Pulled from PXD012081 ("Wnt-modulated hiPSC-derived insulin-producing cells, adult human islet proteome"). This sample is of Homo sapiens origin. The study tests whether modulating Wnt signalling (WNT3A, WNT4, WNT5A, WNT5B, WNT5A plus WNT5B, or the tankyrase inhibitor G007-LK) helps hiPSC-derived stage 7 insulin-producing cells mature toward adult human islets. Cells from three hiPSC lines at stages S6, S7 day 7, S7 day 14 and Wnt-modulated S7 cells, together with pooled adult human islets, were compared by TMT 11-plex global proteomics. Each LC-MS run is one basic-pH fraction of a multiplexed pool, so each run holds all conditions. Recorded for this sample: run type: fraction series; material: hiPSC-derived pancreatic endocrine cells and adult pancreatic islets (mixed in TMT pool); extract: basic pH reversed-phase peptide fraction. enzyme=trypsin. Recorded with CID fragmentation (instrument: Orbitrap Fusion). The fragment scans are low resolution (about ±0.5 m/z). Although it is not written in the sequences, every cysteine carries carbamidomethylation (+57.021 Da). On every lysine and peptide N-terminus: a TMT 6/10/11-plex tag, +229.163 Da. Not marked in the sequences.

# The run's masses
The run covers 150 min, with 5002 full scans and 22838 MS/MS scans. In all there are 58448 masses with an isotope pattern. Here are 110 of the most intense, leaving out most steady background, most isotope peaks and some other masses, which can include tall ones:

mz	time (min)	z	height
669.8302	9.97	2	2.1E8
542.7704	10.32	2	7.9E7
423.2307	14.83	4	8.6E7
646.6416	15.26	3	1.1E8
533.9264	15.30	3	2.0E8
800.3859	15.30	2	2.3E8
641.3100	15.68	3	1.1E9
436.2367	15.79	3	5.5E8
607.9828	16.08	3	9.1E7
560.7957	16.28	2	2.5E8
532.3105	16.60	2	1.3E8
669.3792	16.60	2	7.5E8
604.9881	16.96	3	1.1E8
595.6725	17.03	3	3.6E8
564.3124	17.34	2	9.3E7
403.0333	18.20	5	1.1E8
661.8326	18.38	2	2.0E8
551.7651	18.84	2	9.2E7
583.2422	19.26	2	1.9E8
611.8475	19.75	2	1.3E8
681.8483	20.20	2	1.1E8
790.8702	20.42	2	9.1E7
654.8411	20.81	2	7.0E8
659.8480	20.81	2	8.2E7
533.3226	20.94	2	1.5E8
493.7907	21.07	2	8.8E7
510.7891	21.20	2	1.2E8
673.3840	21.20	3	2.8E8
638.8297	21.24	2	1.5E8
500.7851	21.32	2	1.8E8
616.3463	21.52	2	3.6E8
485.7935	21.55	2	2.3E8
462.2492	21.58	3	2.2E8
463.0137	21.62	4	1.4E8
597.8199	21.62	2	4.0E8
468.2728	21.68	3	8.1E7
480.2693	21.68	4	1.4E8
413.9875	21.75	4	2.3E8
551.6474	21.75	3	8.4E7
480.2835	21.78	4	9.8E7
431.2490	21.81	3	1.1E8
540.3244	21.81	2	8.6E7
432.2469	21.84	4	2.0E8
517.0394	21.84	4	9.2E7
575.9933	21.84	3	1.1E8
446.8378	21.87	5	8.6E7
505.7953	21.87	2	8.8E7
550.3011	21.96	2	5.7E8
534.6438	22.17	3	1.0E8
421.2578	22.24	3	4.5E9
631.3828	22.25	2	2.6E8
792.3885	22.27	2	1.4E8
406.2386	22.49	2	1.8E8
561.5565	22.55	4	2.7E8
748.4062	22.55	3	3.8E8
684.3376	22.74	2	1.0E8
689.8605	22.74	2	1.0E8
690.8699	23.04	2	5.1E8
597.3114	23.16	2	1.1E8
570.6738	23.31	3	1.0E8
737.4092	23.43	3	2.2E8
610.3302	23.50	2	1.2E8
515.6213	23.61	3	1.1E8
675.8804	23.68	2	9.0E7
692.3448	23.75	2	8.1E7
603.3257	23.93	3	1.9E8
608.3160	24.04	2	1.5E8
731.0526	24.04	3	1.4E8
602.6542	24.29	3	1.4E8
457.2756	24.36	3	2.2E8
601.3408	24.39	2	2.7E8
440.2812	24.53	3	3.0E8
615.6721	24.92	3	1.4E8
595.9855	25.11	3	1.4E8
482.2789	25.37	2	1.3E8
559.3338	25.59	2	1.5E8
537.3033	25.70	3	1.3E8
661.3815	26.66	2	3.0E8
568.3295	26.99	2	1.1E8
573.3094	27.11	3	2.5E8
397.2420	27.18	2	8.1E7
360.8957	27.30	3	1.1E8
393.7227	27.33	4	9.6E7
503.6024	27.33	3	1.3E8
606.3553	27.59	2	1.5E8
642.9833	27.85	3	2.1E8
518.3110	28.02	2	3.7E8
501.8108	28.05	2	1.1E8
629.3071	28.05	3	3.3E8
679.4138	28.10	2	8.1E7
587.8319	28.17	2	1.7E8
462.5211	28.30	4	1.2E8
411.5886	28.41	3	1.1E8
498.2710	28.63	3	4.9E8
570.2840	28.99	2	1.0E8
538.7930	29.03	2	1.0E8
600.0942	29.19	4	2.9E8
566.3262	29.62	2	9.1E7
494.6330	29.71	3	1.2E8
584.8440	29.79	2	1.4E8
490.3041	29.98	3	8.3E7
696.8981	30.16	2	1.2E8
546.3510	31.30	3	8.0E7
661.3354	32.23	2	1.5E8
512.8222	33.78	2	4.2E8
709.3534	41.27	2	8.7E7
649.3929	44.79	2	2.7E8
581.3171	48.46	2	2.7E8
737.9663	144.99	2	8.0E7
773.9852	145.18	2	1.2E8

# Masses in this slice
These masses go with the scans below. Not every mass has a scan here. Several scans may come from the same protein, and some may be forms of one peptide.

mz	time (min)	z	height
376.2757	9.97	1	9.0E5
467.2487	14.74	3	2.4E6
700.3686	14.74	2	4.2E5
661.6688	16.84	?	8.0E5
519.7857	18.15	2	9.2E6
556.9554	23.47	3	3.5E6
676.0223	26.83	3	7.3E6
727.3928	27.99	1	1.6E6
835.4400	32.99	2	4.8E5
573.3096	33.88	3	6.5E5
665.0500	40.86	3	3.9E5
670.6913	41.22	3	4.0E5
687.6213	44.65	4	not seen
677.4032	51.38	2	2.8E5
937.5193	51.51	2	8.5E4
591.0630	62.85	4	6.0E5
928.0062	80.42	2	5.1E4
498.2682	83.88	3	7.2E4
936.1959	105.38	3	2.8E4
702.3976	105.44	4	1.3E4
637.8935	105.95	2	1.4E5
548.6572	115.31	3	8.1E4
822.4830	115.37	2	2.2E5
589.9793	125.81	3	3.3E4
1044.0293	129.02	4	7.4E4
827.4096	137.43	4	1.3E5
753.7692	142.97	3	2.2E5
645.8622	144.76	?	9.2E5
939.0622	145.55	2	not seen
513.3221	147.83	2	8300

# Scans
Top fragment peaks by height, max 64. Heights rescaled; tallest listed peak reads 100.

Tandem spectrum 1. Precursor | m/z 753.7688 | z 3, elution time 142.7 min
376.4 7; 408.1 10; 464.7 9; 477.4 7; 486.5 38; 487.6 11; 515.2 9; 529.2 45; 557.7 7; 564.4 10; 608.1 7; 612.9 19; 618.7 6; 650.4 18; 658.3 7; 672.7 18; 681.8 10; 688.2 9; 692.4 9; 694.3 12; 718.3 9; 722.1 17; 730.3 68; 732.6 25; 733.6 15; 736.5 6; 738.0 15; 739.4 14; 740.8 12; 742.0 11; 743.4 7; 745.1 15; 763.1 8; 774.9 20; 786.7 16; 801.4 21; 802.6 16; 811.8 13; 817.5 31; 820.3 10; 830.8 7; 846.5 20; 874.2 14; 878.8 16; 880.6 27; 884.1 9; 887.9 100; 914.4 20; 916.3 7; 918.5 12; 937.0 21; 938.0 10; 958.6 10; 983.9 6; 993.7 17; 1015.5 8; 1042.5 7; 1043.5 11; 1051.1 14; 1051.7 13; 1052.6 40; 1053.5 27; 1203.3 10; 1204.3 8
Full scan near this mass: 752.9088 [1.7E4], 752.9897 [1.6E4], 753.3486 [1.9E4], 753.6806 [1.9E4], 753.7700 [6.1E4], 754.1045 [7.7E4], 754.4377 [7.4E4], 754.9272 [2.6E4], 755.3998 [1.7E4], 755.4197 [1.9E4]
Annotated peaks: y4 = 486.5, y6 = 688.2, y7 = 801.4, y8 = 916.3, y15 2+ = 958.6, b3 2+ = 408.1, b4 2+ = 464.7, b5 2+ = 529.2, b6 2+ = 557.7, b7 2+ = 608.1, b8 2+ = 672.7, b9 2+ = 730.3, b12 2+ = 887.9, b13 2+ = 937.0, b14 2+ = 993.7, b15 2+ = 1043.5, y4 isotope = 487.6
Possible sequences:
1. NLKLEGTEDLSDVLVR (prob. 99%)
Protein: Condensin complex subunit 2 (NCAPH, Q15003)

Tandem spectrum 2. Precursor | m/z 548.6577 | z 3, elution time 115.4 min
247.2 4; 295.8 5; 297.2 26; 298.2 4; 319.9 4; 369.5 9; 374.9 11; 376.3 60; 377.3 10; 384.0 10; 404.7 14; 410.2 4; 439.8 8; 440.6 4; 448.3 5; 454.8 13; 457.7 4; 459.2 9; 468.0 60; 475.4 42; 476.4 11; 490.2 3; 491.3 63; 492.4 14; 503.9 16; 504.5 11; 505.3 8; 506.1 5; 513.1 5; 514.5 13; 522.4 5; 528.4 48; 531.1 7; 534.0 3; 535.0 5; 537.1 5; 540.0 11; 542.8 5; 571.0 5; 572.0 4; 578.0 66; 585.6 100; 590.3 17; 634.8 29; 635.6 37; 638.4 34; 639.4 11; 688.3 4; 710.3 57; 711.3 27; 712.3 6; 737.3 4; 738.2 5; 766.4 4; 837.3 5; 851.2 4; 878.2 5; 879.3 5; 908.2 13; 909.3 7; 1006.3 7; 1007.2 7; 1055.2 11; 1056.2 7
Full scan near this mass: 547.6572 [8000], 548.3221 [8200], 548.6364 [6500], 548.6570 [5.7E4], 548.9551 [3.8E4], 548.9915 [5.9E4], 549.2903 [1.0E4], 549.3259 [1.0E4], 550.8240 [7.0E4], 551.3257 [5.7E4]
Annotated peaks: y1 = 376.3, y2 = 475.4, y3 = 638.4, y4 = 766.4, y4 2+ = 384.0, y6 2+ = 468.0, b2 = 448.3, b4 = 710.3, b5 2+ = 404.7, b6 2+ = 439.8, b7 2+ = 503.9, b8 2+ = 585.6, b9 2+ = 634.8, y1 isotope = 377.3, y2 isotope = 476.4, y3 isotope = 639.4, b4 isotope = 711.3
Possible sequences:
1. AFYVPAQYVK (prob. 99%)
Protein: Rho GTPase-activating protein 12 (ARHGAP12, Q8IWW6)

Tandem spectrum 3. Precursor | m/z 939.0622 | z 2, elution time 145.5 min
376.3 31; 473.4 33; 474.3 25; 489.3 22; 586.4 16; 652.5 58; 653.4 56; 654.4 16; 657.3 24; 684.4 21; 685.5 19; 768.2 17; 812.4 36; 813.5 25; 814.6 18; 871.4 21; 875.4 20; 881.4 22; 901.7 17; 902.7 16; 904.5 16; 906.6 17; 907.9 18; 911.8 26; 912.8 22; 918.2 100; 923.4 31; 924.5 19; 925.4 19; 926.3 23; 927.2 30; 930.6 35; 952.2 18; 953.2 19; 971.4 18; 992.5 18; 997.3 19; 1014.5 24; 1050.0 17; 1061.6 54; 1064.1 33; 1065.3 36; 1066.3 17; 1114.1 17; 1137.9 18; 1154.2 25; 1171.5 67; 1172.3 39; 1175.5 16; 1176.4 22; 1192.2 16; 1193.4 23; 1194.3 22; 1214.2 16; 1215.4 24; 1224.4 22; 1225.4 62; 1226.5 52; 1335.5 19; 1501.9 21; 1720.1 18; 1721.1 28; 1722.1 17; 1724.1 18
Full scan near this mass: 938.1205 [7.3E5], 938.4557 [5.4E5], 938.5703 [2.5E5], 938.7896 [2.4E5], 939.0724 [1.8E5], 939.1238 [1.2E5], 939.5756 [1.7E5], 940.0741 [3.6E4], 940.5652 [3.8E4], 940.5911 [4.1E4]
Annotated peaks: no assignments
Possible sequences: none found

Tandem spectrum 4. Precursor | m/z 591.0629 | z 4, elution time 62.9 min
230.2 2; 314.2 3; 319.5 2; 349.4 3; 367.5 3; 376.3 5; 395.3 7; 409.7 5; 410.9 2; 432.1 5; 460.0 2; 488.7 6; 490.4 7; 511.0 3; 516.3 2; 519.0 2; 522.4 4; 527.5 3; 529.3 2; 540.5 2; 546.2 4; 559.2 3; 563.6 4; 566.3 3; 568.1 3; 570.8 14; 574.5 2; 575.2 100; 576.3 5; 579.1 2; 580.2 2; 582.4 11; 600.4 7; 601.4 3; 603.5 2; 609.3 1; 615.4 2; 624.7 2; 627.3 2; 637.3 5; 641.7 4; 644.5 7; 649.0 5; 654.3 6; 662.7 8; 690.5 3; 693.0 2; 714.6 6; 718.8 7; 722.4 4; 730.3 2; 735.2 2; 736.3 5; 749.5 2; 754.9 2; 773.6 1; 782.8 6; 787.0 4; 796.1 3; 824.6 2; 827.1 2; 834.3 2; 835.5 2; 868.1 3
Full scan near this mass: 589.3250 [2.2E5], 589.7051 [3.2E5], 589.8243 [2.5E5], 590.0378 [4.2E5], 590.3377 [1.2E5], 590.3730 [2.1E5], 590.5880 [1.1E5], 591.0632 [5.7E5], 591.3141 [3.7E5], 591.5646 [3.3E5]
Annotated peaks: y1 = 376.3, y2 = 490.4, y4 = 714.6, b6 2+ = 575.2, b7 2+ = 649.0, b8 2+ = 722.4, b9 2+ = 796.1, b10 2+ = 824.6, b11 2+ = 868.1
Possible sequences:
1. KSDCSLFM(ox)FGSHNK (prob. 99%)
Protein: Ribosome production factor 2 homolog (RPF2, Q9H7B2)

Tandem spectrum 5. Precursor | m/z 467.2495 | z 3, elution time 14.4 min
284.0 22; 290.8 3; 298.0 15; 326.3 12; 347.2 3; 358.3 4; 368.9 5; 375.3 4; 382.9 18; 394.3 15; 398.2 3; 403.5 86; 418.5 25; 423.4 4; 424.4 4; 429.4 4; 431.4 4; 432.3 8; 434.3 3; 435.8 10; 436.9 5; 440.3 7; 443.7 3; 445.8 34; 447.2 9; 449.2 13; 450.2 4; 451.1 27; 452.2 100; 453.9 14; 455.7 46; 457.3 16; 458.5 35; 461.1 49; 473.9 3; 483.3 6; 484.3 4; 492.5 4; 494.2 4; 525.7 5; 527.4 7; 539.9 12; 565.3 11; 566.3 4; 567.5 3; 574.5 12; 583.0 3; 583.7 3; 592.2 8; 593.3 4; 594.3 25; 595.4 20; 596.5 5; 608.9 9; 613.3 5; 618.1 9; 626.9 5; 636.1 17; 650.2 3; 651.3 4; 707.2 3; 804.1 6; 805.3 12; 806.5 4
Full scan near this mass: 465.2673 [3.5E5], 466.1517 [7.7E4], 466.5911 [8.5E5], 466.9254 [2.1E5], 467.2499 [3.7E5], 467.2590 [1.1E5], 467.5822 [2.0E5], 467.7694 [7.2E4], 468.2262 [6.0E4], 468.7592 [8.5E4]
Annotated peaks: y3 = 347.2, y4 = 494.2, y5 = 565.3, y6 = 636.1, y7 2+ = 375.3, b5 = 651.3, b5 2+ = 326.3, b6 2+ = 382.9, b7 2+ = 418.5, b8 2+ = 453.9, prec-H2O 3+ = 461.1, y5 isotope = 566.3
Possible sequences:
1. HAAAALAAM(ox)N(deam)GR (prob. 90%)
Protein: Cytotoxic granule associated RNA binding protein TIA1 (TIA1, P31483)

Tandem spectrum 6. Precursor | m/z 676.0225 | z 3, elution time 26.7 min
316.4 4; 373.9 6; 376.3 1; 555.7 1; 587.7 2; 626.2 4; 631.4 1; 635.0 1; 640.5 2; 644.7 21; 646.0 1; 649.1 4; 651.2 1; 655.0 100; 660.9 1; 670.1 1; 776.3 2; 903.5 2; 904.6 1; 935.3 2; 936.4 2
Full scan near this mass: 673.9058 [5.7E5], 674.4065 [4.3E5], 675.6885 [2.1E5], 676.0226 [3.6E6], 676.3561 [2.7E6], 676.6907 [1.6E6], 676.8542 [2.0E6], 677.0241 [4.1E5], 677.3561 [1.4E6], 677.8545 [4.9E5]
Annotated peaks: y3 2+ = 316.4, y8 2+ = 626.2
Possible sequences:
1. STTQELM(ox)EDDRVK (prob. 90%)
Protein: Epiplakin (EPPK1, P58107)

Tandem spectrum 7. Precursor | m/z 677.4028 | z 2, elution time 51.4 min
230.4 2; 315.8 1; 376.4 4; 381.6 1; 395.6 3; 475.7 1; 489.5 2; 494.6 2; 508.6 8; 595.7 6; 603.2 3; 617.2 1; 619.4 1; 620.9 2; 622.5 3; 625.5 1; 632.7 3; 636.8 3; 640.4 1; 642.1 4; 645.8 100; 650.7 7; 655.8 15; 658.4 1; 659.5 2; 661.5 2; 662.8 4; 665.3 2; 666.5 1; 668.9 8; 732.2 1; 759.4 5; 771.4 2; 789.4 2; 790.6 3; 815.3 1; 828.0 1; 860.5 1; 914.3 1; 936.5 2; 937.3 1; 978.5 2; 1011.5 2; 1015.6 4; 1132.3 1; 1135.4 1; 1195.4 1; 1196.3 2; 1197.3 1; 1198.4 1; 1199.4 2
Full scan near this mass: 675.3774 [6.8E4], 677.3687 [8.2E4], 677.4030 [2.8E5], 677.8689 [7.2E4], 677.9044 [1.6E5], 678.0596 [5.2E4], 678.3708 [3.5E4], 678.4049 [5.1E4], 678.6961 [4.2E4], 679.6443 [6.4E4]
Annotated peaks: y1 = 376.4, y3 = 622.5
Possible sequences:
1. GGM(ox)QIFVK (prob. 80%)
2. GQM(ox)GIFVK (prob. 10%)
Protein: Polyubiquitin-C (UBC, P0CG48) (or a close relative), if the peptide is right

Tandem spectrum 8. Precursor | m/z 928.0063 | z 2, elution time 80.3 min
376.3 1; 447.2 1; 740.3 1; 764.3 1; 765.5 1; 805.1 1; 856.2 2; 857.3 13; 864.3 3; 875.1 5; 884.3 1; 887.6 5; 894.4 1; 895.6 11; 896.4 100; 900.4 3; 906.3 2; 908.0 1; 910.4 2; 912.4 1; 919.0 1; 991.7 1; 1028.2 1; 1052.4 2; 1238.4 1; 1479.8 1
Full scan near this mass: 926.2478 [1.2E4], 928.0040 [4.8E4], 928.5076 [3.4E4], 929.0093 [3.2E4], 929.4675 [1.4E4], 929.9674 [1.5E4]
Annotated peaks: y1 = 376.3, y2 = 447.2, b12 = 1479.8
Possible sequences:
1. M(ox)LQGESAEAFVAK (prob. 85%)
Protein: U3 small nucleolar RNA-associated protein 6 homolog (UTP6, Q9NYH9)

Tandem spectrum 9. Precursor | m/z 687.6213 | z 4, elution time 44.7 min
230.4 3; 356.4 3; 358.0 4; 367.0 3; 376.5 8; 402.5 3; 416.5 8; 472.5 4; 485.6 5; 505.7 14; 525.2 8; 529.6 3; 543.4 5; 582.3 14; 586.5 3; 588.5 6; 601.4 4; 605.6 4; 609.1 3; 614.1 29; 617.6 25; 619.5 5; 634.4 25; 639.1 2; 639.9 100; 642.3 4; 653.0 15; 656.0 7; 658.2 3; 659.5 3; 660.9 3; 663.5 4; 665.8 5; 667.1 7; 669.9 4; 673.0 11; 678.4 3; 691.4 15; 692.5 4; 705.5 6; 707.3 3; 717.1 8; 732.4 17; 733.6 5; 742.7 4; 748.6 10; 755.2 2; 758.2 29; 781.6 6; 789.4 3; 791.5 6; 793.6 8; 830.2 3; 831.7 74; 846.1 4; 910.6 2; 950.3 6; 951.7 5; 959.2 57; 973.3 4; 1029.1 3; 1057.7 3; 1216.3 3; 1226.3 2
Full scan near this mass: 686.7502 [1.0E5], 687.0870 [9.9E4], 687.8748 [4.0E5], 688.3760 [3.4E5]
Annotated peaks: y1 = 376.5, y2 = 505.7, y3 = 634.4, y4 = 691.4, y6 2+ = 582.3, y8 2+ = 653.0, y9 2+ = 717.1, y10 2+ = 781.6, y11 2+ = 846.1, y13 2+ = 959.2, y13 3+ = 639.9, y14 3+ = 673.0, y18 2+ = 1216.3, b4 = 619.5, b5 = 732.4, b6 = 831.7, b6 2+ = 416.5, b12 2+ = 758.2, b13 2+ = 793.6, b15 2+ = 1029.1, y7 2+ or y3-NH3 = 617.6, y4 isotope = 692.5, b5 isotope = 733.6
Possible sequences:
1. SQSSIVPEEEQAANKGEEK (prob. 99%)
Protein: SWI/SNF-related matrix-associated actin-dependent regulator of chromatin subfamily E member 1 (SMARCE1, Q969G3)

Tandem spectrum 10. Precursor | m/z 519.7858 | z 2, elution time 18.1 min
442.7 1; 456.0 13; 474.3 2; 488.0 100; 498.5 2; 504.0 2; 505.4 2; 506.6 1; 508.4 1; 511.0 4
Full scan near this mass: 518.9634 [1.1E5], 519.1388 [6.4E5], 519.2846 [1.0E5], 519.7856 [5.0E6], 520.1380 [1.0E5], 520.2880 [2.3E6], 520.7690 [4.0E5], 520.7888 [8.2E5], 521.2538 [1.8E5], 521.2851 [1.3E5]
Annotated peaks: prec-H2O 2+ = 511.0
Possible sequences:
1. VLGM(ox)M(ox)AR (prob. 60%)
Protein: CCR4-NOT transcription complex subunit 1 (CNOT1, A5YKK6), if the peptide is right

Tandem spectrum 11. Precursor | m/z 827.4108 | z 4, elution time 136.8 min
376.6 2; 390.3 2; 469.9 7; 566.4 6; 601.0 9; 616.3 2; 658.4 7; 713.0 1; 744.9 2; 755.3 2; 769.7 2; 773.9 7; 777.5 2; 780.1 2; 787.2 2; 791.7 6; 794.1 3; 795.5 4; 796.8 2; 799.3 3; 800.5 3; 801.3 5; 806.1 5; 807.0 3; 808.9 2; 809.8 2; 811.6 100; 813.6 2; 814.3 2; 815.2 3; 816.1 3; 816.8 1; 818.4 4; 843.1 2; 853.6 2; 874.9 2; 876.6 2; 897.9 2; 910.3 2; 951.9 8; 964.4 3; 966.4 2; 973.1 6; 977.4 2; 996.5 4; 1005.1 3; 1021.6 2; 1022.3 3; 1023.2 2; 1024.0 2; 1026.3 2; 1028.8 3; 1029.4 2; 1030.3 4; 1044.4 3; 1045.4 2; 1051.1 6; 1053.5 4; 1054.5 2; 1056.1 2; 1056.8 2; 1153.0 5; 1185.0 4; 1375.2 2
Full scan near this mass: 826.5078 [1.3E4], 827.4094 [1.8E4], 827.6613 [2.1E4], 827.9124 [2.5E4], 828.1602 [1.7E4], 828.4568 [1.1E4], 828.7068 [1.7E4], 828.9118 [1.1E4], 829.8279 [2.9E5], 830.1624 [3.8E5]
Annotated peaks: y7 2+ = 469.9, y8 = 1053.5, y9 2+ = 601.0, y10 2+ = 658.4, b1 = 390.3, b6 2+ = 566.4, b14 2+ = 996.5, b17 2+ = 1185.0, y8 isotope = 1054.5
Possible sequences:
1. CPEGTKPM(ox)LIFAGDDFDVTEDYRR (prob. 99%)
Protein: Ribosome production factor 2 homolog (RPF2, Q9H7B2)

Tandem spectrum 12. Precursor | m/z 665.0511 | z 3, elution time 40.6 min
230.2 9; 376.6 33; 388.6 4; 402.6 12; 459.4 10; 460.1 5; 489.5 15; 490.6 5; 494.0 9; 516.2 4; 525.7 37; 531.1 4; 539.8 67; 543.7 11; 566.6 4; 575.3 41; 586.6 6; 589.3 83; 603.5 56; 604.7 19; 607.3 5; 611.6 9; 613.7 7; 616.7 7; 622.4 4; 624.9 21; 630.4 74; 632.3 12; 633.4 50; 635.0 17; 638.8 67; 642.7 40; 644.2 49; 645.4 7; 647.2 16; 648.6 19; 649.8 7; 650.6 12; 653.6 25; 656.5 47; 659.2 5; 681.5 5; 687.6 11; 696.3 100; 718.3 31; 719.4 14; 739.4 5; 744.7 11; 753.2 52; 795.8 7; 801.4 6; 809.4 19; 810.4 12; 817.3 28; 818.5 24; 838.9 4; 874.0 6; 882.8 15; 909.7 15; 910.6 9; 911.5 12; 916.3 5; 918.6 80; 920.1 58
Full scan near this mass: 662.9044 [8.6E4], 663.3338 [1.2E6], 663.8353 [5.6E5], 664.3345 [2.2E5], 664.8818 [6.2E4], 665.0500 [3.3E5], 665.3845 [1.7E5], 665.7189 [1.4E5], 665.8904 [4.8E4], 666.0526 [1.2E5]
Annotated peaks: y1 = 376.6, y2 = 489.5, y3 = 603.5, y4 = 718.3, y5 = 817.3, y10 2+ = 838.9, b3 2+ = 402.6, b6 2+ = 589.3, b7 2+ = 638.8, b8 2+ = 696.3, b9 2+ = 753.2, b10 2+ = 809.4, prec-H2O 3+ = 659.2, y2 isotope = 490.6, y3 isotope = 604.7, y4 isotope = 719.4
Possible sequences:
1. SKENCVVDNIK (prob. 99%)
Protein: DNA-directed RNA polymerase I subunit RPA2 (POLR1B, Q9H9Y6)

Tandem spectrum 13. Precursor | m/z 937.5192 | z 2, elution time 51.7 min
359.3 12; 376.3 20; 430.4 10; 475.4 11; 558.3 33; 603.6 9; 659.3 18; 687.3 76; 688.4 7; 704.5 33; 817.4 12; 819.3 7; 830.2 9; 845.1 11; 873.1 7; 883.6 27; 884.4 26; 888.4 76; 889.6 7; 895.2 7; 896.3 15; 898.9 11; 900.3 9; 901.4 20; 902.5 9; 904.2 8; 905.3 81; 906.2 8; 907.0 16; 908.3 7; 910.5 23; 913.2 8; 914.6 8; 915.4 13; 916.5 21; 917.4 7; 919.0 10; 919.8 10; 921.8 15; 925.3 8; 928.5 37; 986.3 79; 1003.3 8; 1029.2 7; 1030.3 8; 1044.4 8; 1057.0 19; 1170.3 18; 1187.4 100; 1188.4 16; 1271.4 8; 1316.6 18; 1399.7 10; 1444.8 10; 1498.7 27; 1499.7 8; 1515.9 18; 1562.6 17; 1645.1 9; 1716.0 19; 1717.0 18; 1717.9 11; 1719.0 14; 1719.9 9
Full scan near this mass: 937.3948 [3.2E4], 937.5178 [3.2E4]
Annotated peaks: y1 = 376.3, y2 = 475.4, y3 = 603.6, y4 = 704.5, y5 = 817.4, y6 = 888.4, y7 = 1003.3, y9 = 1187.4, y10 = 1316.6, y11 = 1444.8, y12 = 1515.9, b1 = 359.3, b2 = 430.4, b3 = 558.3, b4 = 687.3, b7 = 986.3, b10 = 1271.4, b11 = 1399.7, b12 = 1498.7, a4 = 659.3, prec-H2O 2+ = 928.5, b4 isotope = 688.4, y6 isotope = 889.6, y9 isotope = 1188.4, b12 isotope = 1499.7
Possible sequences:
1. EAQEPSDAITQVK (prob. 99%)
Protein: Brefeldin A-inhibited guanine nucleotide-exchange protein 3 (ARFGEF3, Q5TH69)

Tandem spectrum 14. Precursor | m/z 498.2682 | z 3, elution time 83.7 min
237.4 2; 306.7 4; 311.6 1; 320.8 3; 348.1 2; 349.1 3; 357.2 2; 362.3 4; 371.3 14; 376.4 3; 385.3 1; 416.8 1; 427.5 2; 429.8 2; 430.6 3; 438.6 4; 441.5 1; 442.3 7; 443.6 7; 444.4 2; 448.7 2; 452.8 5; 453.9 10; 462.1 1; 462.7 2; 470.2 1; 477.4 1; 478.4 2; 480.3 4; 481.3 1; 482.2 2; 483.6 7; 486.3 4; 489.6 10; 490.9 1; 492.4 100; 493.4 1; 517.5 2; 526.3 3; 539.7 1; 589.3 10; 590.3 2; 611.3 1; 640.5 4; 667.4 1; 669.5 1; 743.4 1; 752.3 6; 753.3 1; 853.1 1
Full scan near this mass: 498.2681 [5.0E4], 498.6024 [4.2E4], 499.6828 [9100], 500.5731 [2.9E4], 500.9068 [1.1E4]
Annotated peaks: y4 = 442.3, y5 = 589.3, y6 = 752.3, b3 = 640.5, b3 2+ = 320.8, b4 2+ = 371.3, b5 2+ = 452.8, b6 2+ = 526.3, prec-H2O 3+ = 492.4, y5 isotope = 590.3, y6 isotope = 753.3
Possible sequences:
1. WSHTYFGLPR (prob. 99%)
Protein: Isoform 1 of Ubiquitin-conjugating enzyme E2 variant 1 (UBE2V1, Q13404-1) (or a close relative)

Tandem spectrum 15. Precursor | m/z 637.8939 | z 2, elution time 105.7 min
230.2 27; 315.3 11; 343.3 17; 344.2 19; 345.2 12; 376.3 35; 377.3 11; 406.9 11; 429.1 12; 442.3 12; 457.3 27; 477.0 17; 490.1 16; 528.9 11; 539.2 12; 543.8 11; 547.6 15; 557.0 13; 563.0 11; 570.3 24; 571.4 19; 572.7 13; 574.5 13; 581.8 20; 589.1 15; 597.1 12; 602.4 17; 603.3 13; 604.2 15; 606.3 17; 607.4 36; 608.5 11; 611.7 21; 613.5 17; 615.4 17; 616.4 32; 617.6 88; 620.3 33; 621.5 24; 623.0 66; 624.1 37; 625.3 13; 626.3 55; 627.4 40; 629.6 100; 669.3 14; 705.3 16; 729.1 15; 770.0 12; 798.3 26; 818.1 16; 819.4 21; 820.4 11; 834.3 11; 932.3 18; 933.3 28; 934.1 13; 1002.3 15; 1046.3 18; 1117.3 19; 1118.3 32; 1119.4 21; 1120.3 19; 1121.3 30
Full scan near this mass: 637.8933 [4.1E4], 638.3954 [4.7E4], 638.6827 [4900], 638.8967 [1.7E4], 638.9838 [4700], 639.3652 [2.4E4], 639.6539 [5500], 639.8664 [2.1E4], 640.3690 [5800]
Annotated peaks: y5 = 606.3, y6 = 705.3, b1 = 344.2, b2 = 457.3, b3 = 570.3, b4 = 669.3, a2 = 429.1
Possible sequences:
1. NIIVQFGVR (prob. 90%)
Protein: CCR4-NOT transcription complex subunit 1 (CNOT1, A5YKK6)

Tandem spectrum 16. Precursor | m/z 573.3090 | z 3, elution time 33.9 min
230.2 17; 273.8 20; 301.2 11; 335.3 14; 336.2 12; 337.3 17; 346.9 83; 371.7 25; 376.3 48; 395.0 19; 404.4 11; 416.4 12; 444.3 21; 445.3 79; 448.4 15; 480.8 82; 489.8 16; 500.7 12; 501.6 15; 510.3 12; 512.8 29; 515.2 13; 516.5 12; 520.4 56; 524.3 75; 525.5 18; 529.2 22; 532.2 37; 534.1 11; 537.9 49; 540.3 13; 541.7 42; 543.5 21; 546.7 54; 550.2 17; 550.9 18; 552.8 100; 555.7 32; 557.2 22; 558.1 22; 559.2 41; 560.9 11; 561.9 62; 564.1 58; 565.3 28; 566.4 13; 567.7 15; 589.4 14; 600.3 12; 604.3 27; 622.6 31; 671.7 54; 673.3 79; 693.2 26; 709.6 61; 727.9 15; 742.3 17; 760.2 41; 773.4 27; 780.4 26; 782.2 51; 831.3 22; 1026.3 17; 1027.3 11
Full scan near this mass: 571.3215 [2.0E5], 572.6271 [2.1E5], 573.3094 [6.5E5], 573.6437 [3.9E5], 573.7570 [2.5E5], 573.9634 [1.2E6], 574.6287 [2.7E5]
Annotated peaks: no assignments
Possible sequences: not identified

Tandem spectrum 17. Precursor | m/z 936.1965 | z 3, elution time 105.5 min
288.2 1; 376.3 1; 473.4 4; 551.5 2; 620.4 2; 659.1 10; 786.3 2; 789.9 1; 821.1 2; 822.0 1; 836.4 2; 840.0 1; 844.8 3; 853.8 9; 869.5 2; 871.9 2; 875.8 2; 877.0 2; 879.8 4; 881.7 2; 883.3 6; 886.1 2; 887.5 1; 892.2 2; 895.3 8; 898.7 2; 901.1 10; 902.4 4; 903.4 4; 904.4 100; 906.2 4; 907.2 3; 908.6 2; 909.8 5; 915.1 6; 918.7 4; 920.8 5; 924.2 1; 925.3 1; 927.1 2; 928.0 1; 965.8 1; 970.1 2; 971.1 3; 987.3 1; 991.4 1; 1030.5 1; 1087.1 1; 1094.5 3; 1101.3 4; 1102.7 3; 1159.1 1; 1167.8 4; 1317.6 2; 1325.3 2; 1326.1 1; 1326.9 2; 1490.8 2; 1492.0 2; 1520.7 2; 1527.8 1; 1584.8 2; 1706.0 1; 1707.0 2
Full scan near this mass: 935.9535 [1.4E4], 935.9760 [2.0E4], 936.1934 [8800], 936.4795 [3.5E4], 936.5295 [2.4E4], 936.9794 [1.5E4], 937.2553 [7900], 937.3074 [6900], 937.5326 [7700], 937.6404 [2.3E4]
Annotated peaks: y2 = 473.4, b12 2+ = 853.8, b13 2+ = 902.4, b16 2+ = 1094.5, b17 2+ = 1167.8, y9 2+ or b8 2+ = 659.1
Possible sequences:
1. GVFTKPIDSSSQPQQQFPK (prob. 99%)
Protein: Zinc finger protein 185 (ZNF185, O15231)

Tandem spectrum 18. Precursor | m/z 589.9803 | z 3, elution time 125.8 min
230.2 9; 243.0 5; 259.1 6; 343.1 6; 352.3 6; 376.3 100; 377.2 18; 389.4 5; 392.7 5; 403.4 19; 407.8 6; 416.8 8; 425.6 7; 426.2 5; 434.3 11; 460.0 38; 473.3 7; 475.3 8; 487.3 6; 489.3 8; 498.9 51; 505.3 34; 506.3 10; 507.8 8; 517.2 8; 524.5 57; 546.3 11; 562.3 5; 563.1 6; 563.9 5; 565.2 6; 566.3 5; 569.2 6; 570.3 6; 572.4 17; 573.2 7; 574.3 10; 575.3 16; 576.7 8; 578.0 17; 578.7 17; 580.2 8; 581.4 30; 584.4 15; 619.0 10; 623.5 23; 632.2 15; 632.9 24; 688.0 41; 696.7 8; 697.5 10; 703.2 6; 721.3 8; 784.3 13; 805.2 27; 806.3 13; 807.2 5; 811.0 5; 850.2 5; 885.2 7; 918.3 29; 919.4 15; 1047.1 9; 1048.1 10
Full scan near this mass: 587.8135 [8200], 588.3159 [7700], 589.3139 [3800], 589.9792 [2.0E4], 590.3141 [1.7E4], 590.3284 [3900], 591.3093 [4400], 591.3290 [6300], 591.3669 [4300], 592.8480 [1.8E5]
Annotated peaks: y1 = 376.3, y2 = 505.3, y4 = 721.3, y5 = 850.2, y5 2+ = 425.6, b1 = 343.1, b3 = 619.0, b4 = 805.2, b5 = 918.3, b5 2+ = 460.0, b6 2+ = 524.5, b8 2+ = 632.2, b9 2+ = 696.7, y2-H2O = 487.3, y4-H2O = 703.2, y5-H2O 2+ = 416.8, b9-H2O 2+ = 688.0, y7 2+ or y3-NH3 = 575.3, y1 isotope = 377.2, y2 isotope = 506.3, b4 isotope = 806.3, b5 isotope = 919.4
Possible sequences:
1. LM(ox)EWLEESEK (prob. 99%)
Protein: Dystonin (DST, Q03001)

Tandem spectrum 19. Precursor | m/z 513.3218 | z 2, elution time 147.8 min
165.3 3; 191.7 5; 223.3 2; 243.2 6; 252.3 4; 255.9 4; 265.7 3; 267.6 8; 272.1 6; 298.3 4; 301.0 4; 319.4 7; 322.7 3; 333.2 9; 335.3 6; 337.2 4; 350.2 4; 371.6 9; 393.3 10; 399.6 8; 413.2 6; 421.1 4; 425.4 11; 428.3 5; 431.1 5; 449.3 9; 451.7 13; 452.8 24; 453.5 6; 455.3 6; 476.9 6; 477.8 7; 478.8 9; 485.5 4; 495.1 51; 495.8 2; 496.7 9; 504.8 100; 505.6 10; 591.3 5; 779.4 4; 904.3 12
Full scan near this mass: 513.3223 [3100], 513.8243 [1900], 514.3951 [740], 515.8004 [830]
Annotated peaks: no assignments
Possible sequences: no confident match

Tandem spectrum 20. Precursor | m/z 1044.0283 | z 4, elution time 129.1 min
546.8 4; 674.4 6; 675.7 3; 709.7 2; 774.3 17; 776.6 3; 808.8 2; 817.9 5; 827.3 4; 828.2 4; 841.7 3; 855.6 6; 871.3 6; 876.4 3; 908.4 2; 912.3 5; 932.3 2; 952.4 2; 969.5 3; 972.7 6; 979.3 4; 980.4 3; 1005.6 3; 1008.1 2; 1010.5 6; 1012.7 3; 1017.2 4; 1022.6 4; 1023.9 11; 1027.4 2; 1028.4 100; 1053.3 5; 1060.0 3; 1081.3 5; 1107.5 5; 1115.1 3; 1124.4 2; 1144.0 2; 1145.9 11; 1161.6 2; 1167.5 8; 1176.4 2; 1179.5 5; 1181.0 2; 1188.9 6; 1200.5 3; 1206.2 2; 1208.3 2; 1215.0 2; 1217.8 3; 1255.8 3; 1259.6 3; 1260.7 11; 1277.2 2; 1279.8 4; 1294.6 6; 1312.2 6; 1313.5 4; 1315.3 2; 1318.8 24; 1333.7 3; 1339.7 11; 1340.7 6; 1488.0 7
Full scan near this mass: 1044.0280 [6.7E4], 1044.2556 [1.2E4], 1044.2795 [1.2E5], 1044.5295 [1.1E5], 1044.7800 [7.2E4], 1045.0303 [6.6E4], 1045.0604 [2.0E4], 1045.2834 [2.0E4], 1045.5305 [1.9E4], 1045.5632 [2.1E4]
Annotated peaks: b4 = 674.4, b9 2+ = 774.3, b14 2+ = 1115.1, b15 2+ = 1179.5, b17 2+ = 1279.8, b22 3+ = 1145.9, b25-H2O 3+ = 1260.7, y22 3+ or y15-H2O 2+ = 1167.5
Possible sequences:
1. DLTDEEKQEYLNEYEAEKIEYNESM(ox)K (prob. 99%)
Protein: SWI/SNF-related matrix-associated actin-dependent regulator of chromatin subfamily E member 1 (SMARCE1, Q969G3)

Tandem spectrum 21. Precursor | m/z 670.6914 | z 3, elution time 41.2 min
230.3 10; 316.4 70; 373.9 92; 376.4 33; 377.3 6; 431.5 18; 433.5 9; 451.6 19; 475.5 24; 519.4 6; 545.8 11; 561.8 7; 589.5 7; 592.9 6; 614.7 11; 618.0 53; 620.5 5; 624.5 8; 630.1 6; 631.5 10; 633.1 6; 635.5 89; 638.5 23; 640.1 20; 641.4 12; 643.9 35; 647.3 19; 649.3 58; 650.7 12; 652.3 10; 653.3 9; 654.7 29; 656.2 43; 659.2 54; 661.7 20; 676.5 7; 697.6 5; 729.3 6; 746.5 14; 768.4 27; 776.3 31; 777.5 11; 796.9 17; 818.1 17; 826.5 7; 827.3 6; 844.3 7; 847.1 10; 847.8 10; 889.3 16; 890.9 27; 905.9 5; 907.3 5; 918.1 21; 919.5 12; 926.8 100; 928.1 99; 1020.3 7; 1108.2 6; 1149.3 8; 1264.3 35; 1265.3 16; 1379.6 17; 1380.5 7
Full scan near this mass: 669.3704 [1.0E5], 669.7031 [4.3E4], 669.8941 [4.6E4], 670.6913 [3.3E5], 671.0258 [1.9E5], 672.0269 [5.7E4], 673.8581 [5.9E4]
Annotated peaks: y1 = 376.4, y2 = 475.5, y3 = 631.5, y3 2+ = 316.4, y4 2+ = 373.9, y5 2+ = 431.5, y7 2+ = 561.8, y8 2+ = 618.0, y11 2+ = 796.9, y12 2+ = 847.8, b3 = 519.4, b4 = 647.3, b5 = 776.3, b6 = 889.3, b7 = 1020.3, b8 = 1149.3, b9 = 1264.3, b9 2+ = 633.1, b10 = 1379.6, b11 2+ = 768.4, b12 2+ = 818.1, y4-NH3 = 729.3, y5-NH3 = 844.3, y4 or y10 2+ = 746.5, y1 isotope = 377.3, b9 isotope = 1265.3, b10 isotope = 1380.5
Possible sequences:
1. STTQELMEDDRVK (prob. 99%)
Protein: Epiplakin (EPPK1, P58107)

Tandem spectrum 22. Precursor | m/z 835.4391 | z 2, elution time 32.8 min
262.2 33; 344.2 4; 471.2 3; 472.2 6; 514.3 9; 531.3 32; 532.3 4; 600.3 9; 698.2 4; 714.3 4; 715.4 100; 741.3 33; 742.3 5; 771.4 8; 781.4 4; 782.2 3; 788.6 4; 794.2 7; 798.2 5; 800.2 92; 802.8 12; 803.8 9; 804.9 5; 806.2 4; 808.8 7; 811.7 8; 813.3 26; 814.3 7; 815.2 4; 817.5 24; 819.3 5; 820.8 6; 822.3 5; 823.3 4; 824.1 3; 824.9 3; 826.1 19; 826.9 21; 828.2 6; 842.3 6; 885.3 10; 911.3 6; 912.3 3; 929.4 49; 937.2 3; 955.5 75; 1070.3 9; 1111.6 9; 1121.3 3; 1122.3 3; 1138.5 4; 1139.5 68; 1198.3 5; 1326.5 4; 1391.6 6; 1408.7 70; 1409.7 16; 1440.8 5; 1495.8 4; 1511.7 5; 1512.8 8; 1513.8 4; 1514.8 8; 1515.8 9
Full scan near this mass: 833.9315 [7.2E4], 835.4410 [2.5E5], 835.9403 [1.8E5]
Annotated peaks: y2 = 262.2, y5 = 531.3, y7 = 741.3, y8 = 842.3, y9 = 955.5, y10 = 1070.3, y12 = 1326.5, b1 = 344.2, b2 = 472.2, b3 = 600.3, b4 = 715.4, b5 = 828.2, b6 = 929.4, b8 = 1139.5, b11 = 1408.7, b12 = 1495.8, y5-NH3 = 514.3, b4-NH3 = 698.2, b11-NH3 = 1391.6, a8 = 1111.6, prec-H2O 2+ = 826.1, y5 isotope = 532.3, y7 isotope = 742.3, b11 isotope = 1409.7
Possible sequences:
1. NQQDLTPIPGDSR (prob. 99%)
Protein: Netrin receptor DCC (DCC, P43146)

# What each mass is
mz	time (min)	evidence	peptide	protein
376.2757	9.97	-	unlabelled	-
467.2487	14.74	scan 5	HAAAALAAM(ox)N(deam)GR	TIA1
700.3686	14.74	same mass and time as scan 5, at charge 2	HAAAALAAM(ox)N(deam)GR	TIA1
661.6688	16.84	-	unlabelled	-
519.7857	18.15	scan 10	VLGM(ox)M(ox)AR (uncertain)	CNOT1, if the peptide is right
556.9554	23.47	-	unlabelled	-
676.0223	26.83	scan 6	STTQELM(ox)EDDRVK	EPPK1
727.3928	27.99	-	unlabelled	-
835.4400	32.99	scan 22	NQQDLTPIPGDSR	DCC
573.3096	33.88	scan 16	unlabelled	-
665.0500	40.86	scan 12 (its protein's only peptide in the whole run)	SKENCVVDNIK	POLR1B (rests on one peptide)
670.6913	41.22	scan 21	STTQELMEDDRVK	EPPK1
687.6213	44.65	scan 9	SQSSIVPEEEQAANKGEEK	SMARCE1
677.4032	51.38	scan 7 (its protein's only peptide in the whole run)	GGM(ox)QIFVK (uncertain)	UBC (or a close relative), if the peptide is right (rests on one peptide)
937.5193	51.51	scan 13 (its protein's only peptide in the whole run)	EAQEPSDAITQVK	ARFGEF3 (rests on one peptide)
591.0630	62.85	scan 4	KSDCSLFM(ox)FGSHNK	RPF2
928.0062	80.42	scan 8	M(ox)LQGESAEAFVAK	UTP6
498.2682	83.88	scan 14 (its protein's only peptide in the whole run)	WSHTYFGLPR	UBE2V1 (or a close relative) (rests on one peptide)
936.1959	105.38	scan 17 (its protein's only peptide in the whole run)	GVFTKPIDSSSQPQQQFPK	ZNF185 (rests on one peptide)
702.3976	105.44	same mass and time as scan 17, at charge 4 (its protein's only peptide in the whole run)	GVFTKPIDSSSQPQQQFPK	ZNF185 (rests on one peptide)
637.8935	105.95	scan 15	NIIVQFGVR	CNOT1
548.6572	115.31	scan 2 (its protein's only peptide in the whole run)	AFYVPAQYVK	ARHGAP12 (rests on one peptide)
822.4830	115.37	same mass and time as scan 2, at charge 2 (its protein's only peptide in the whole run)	AFYVPAQYVK	ARHGAP12 (rests on one peptide)
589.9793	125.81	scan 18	LM(ox)EWLEESEK	DST
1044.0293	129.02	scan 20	DLTDEEKQEYLNEYEAEKIEYNESM(ox)K	SMARCE1
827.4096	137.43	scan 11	CPEGTKPM(ox)LIFAGDDFDVTEDYRR	RPF2
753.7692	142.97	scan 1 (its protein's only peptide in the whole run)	NLKLEGTEDLSDVLVR	NCAPH (rests on one peptide)
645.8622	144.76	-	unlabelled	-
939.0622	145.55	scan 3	unlabelled	-
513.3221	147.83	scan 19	unlabelled	-

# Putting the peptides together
- Scans 4 and 11: 2 peptides of Ribosome production factor 2 homolog (RPF2, Q9H7B2). These scans cover residues 84-97 and 135-158 of its 306 residues.
- Scans 9 and 20: 2 peptides of SWI/SNF-related matrix-associated actin-dependent regulator of chromatin subfamily E member 1 (SMARCE1, Q969G3). These scans cover residues 106-131 and 314-332 of its 411 residues.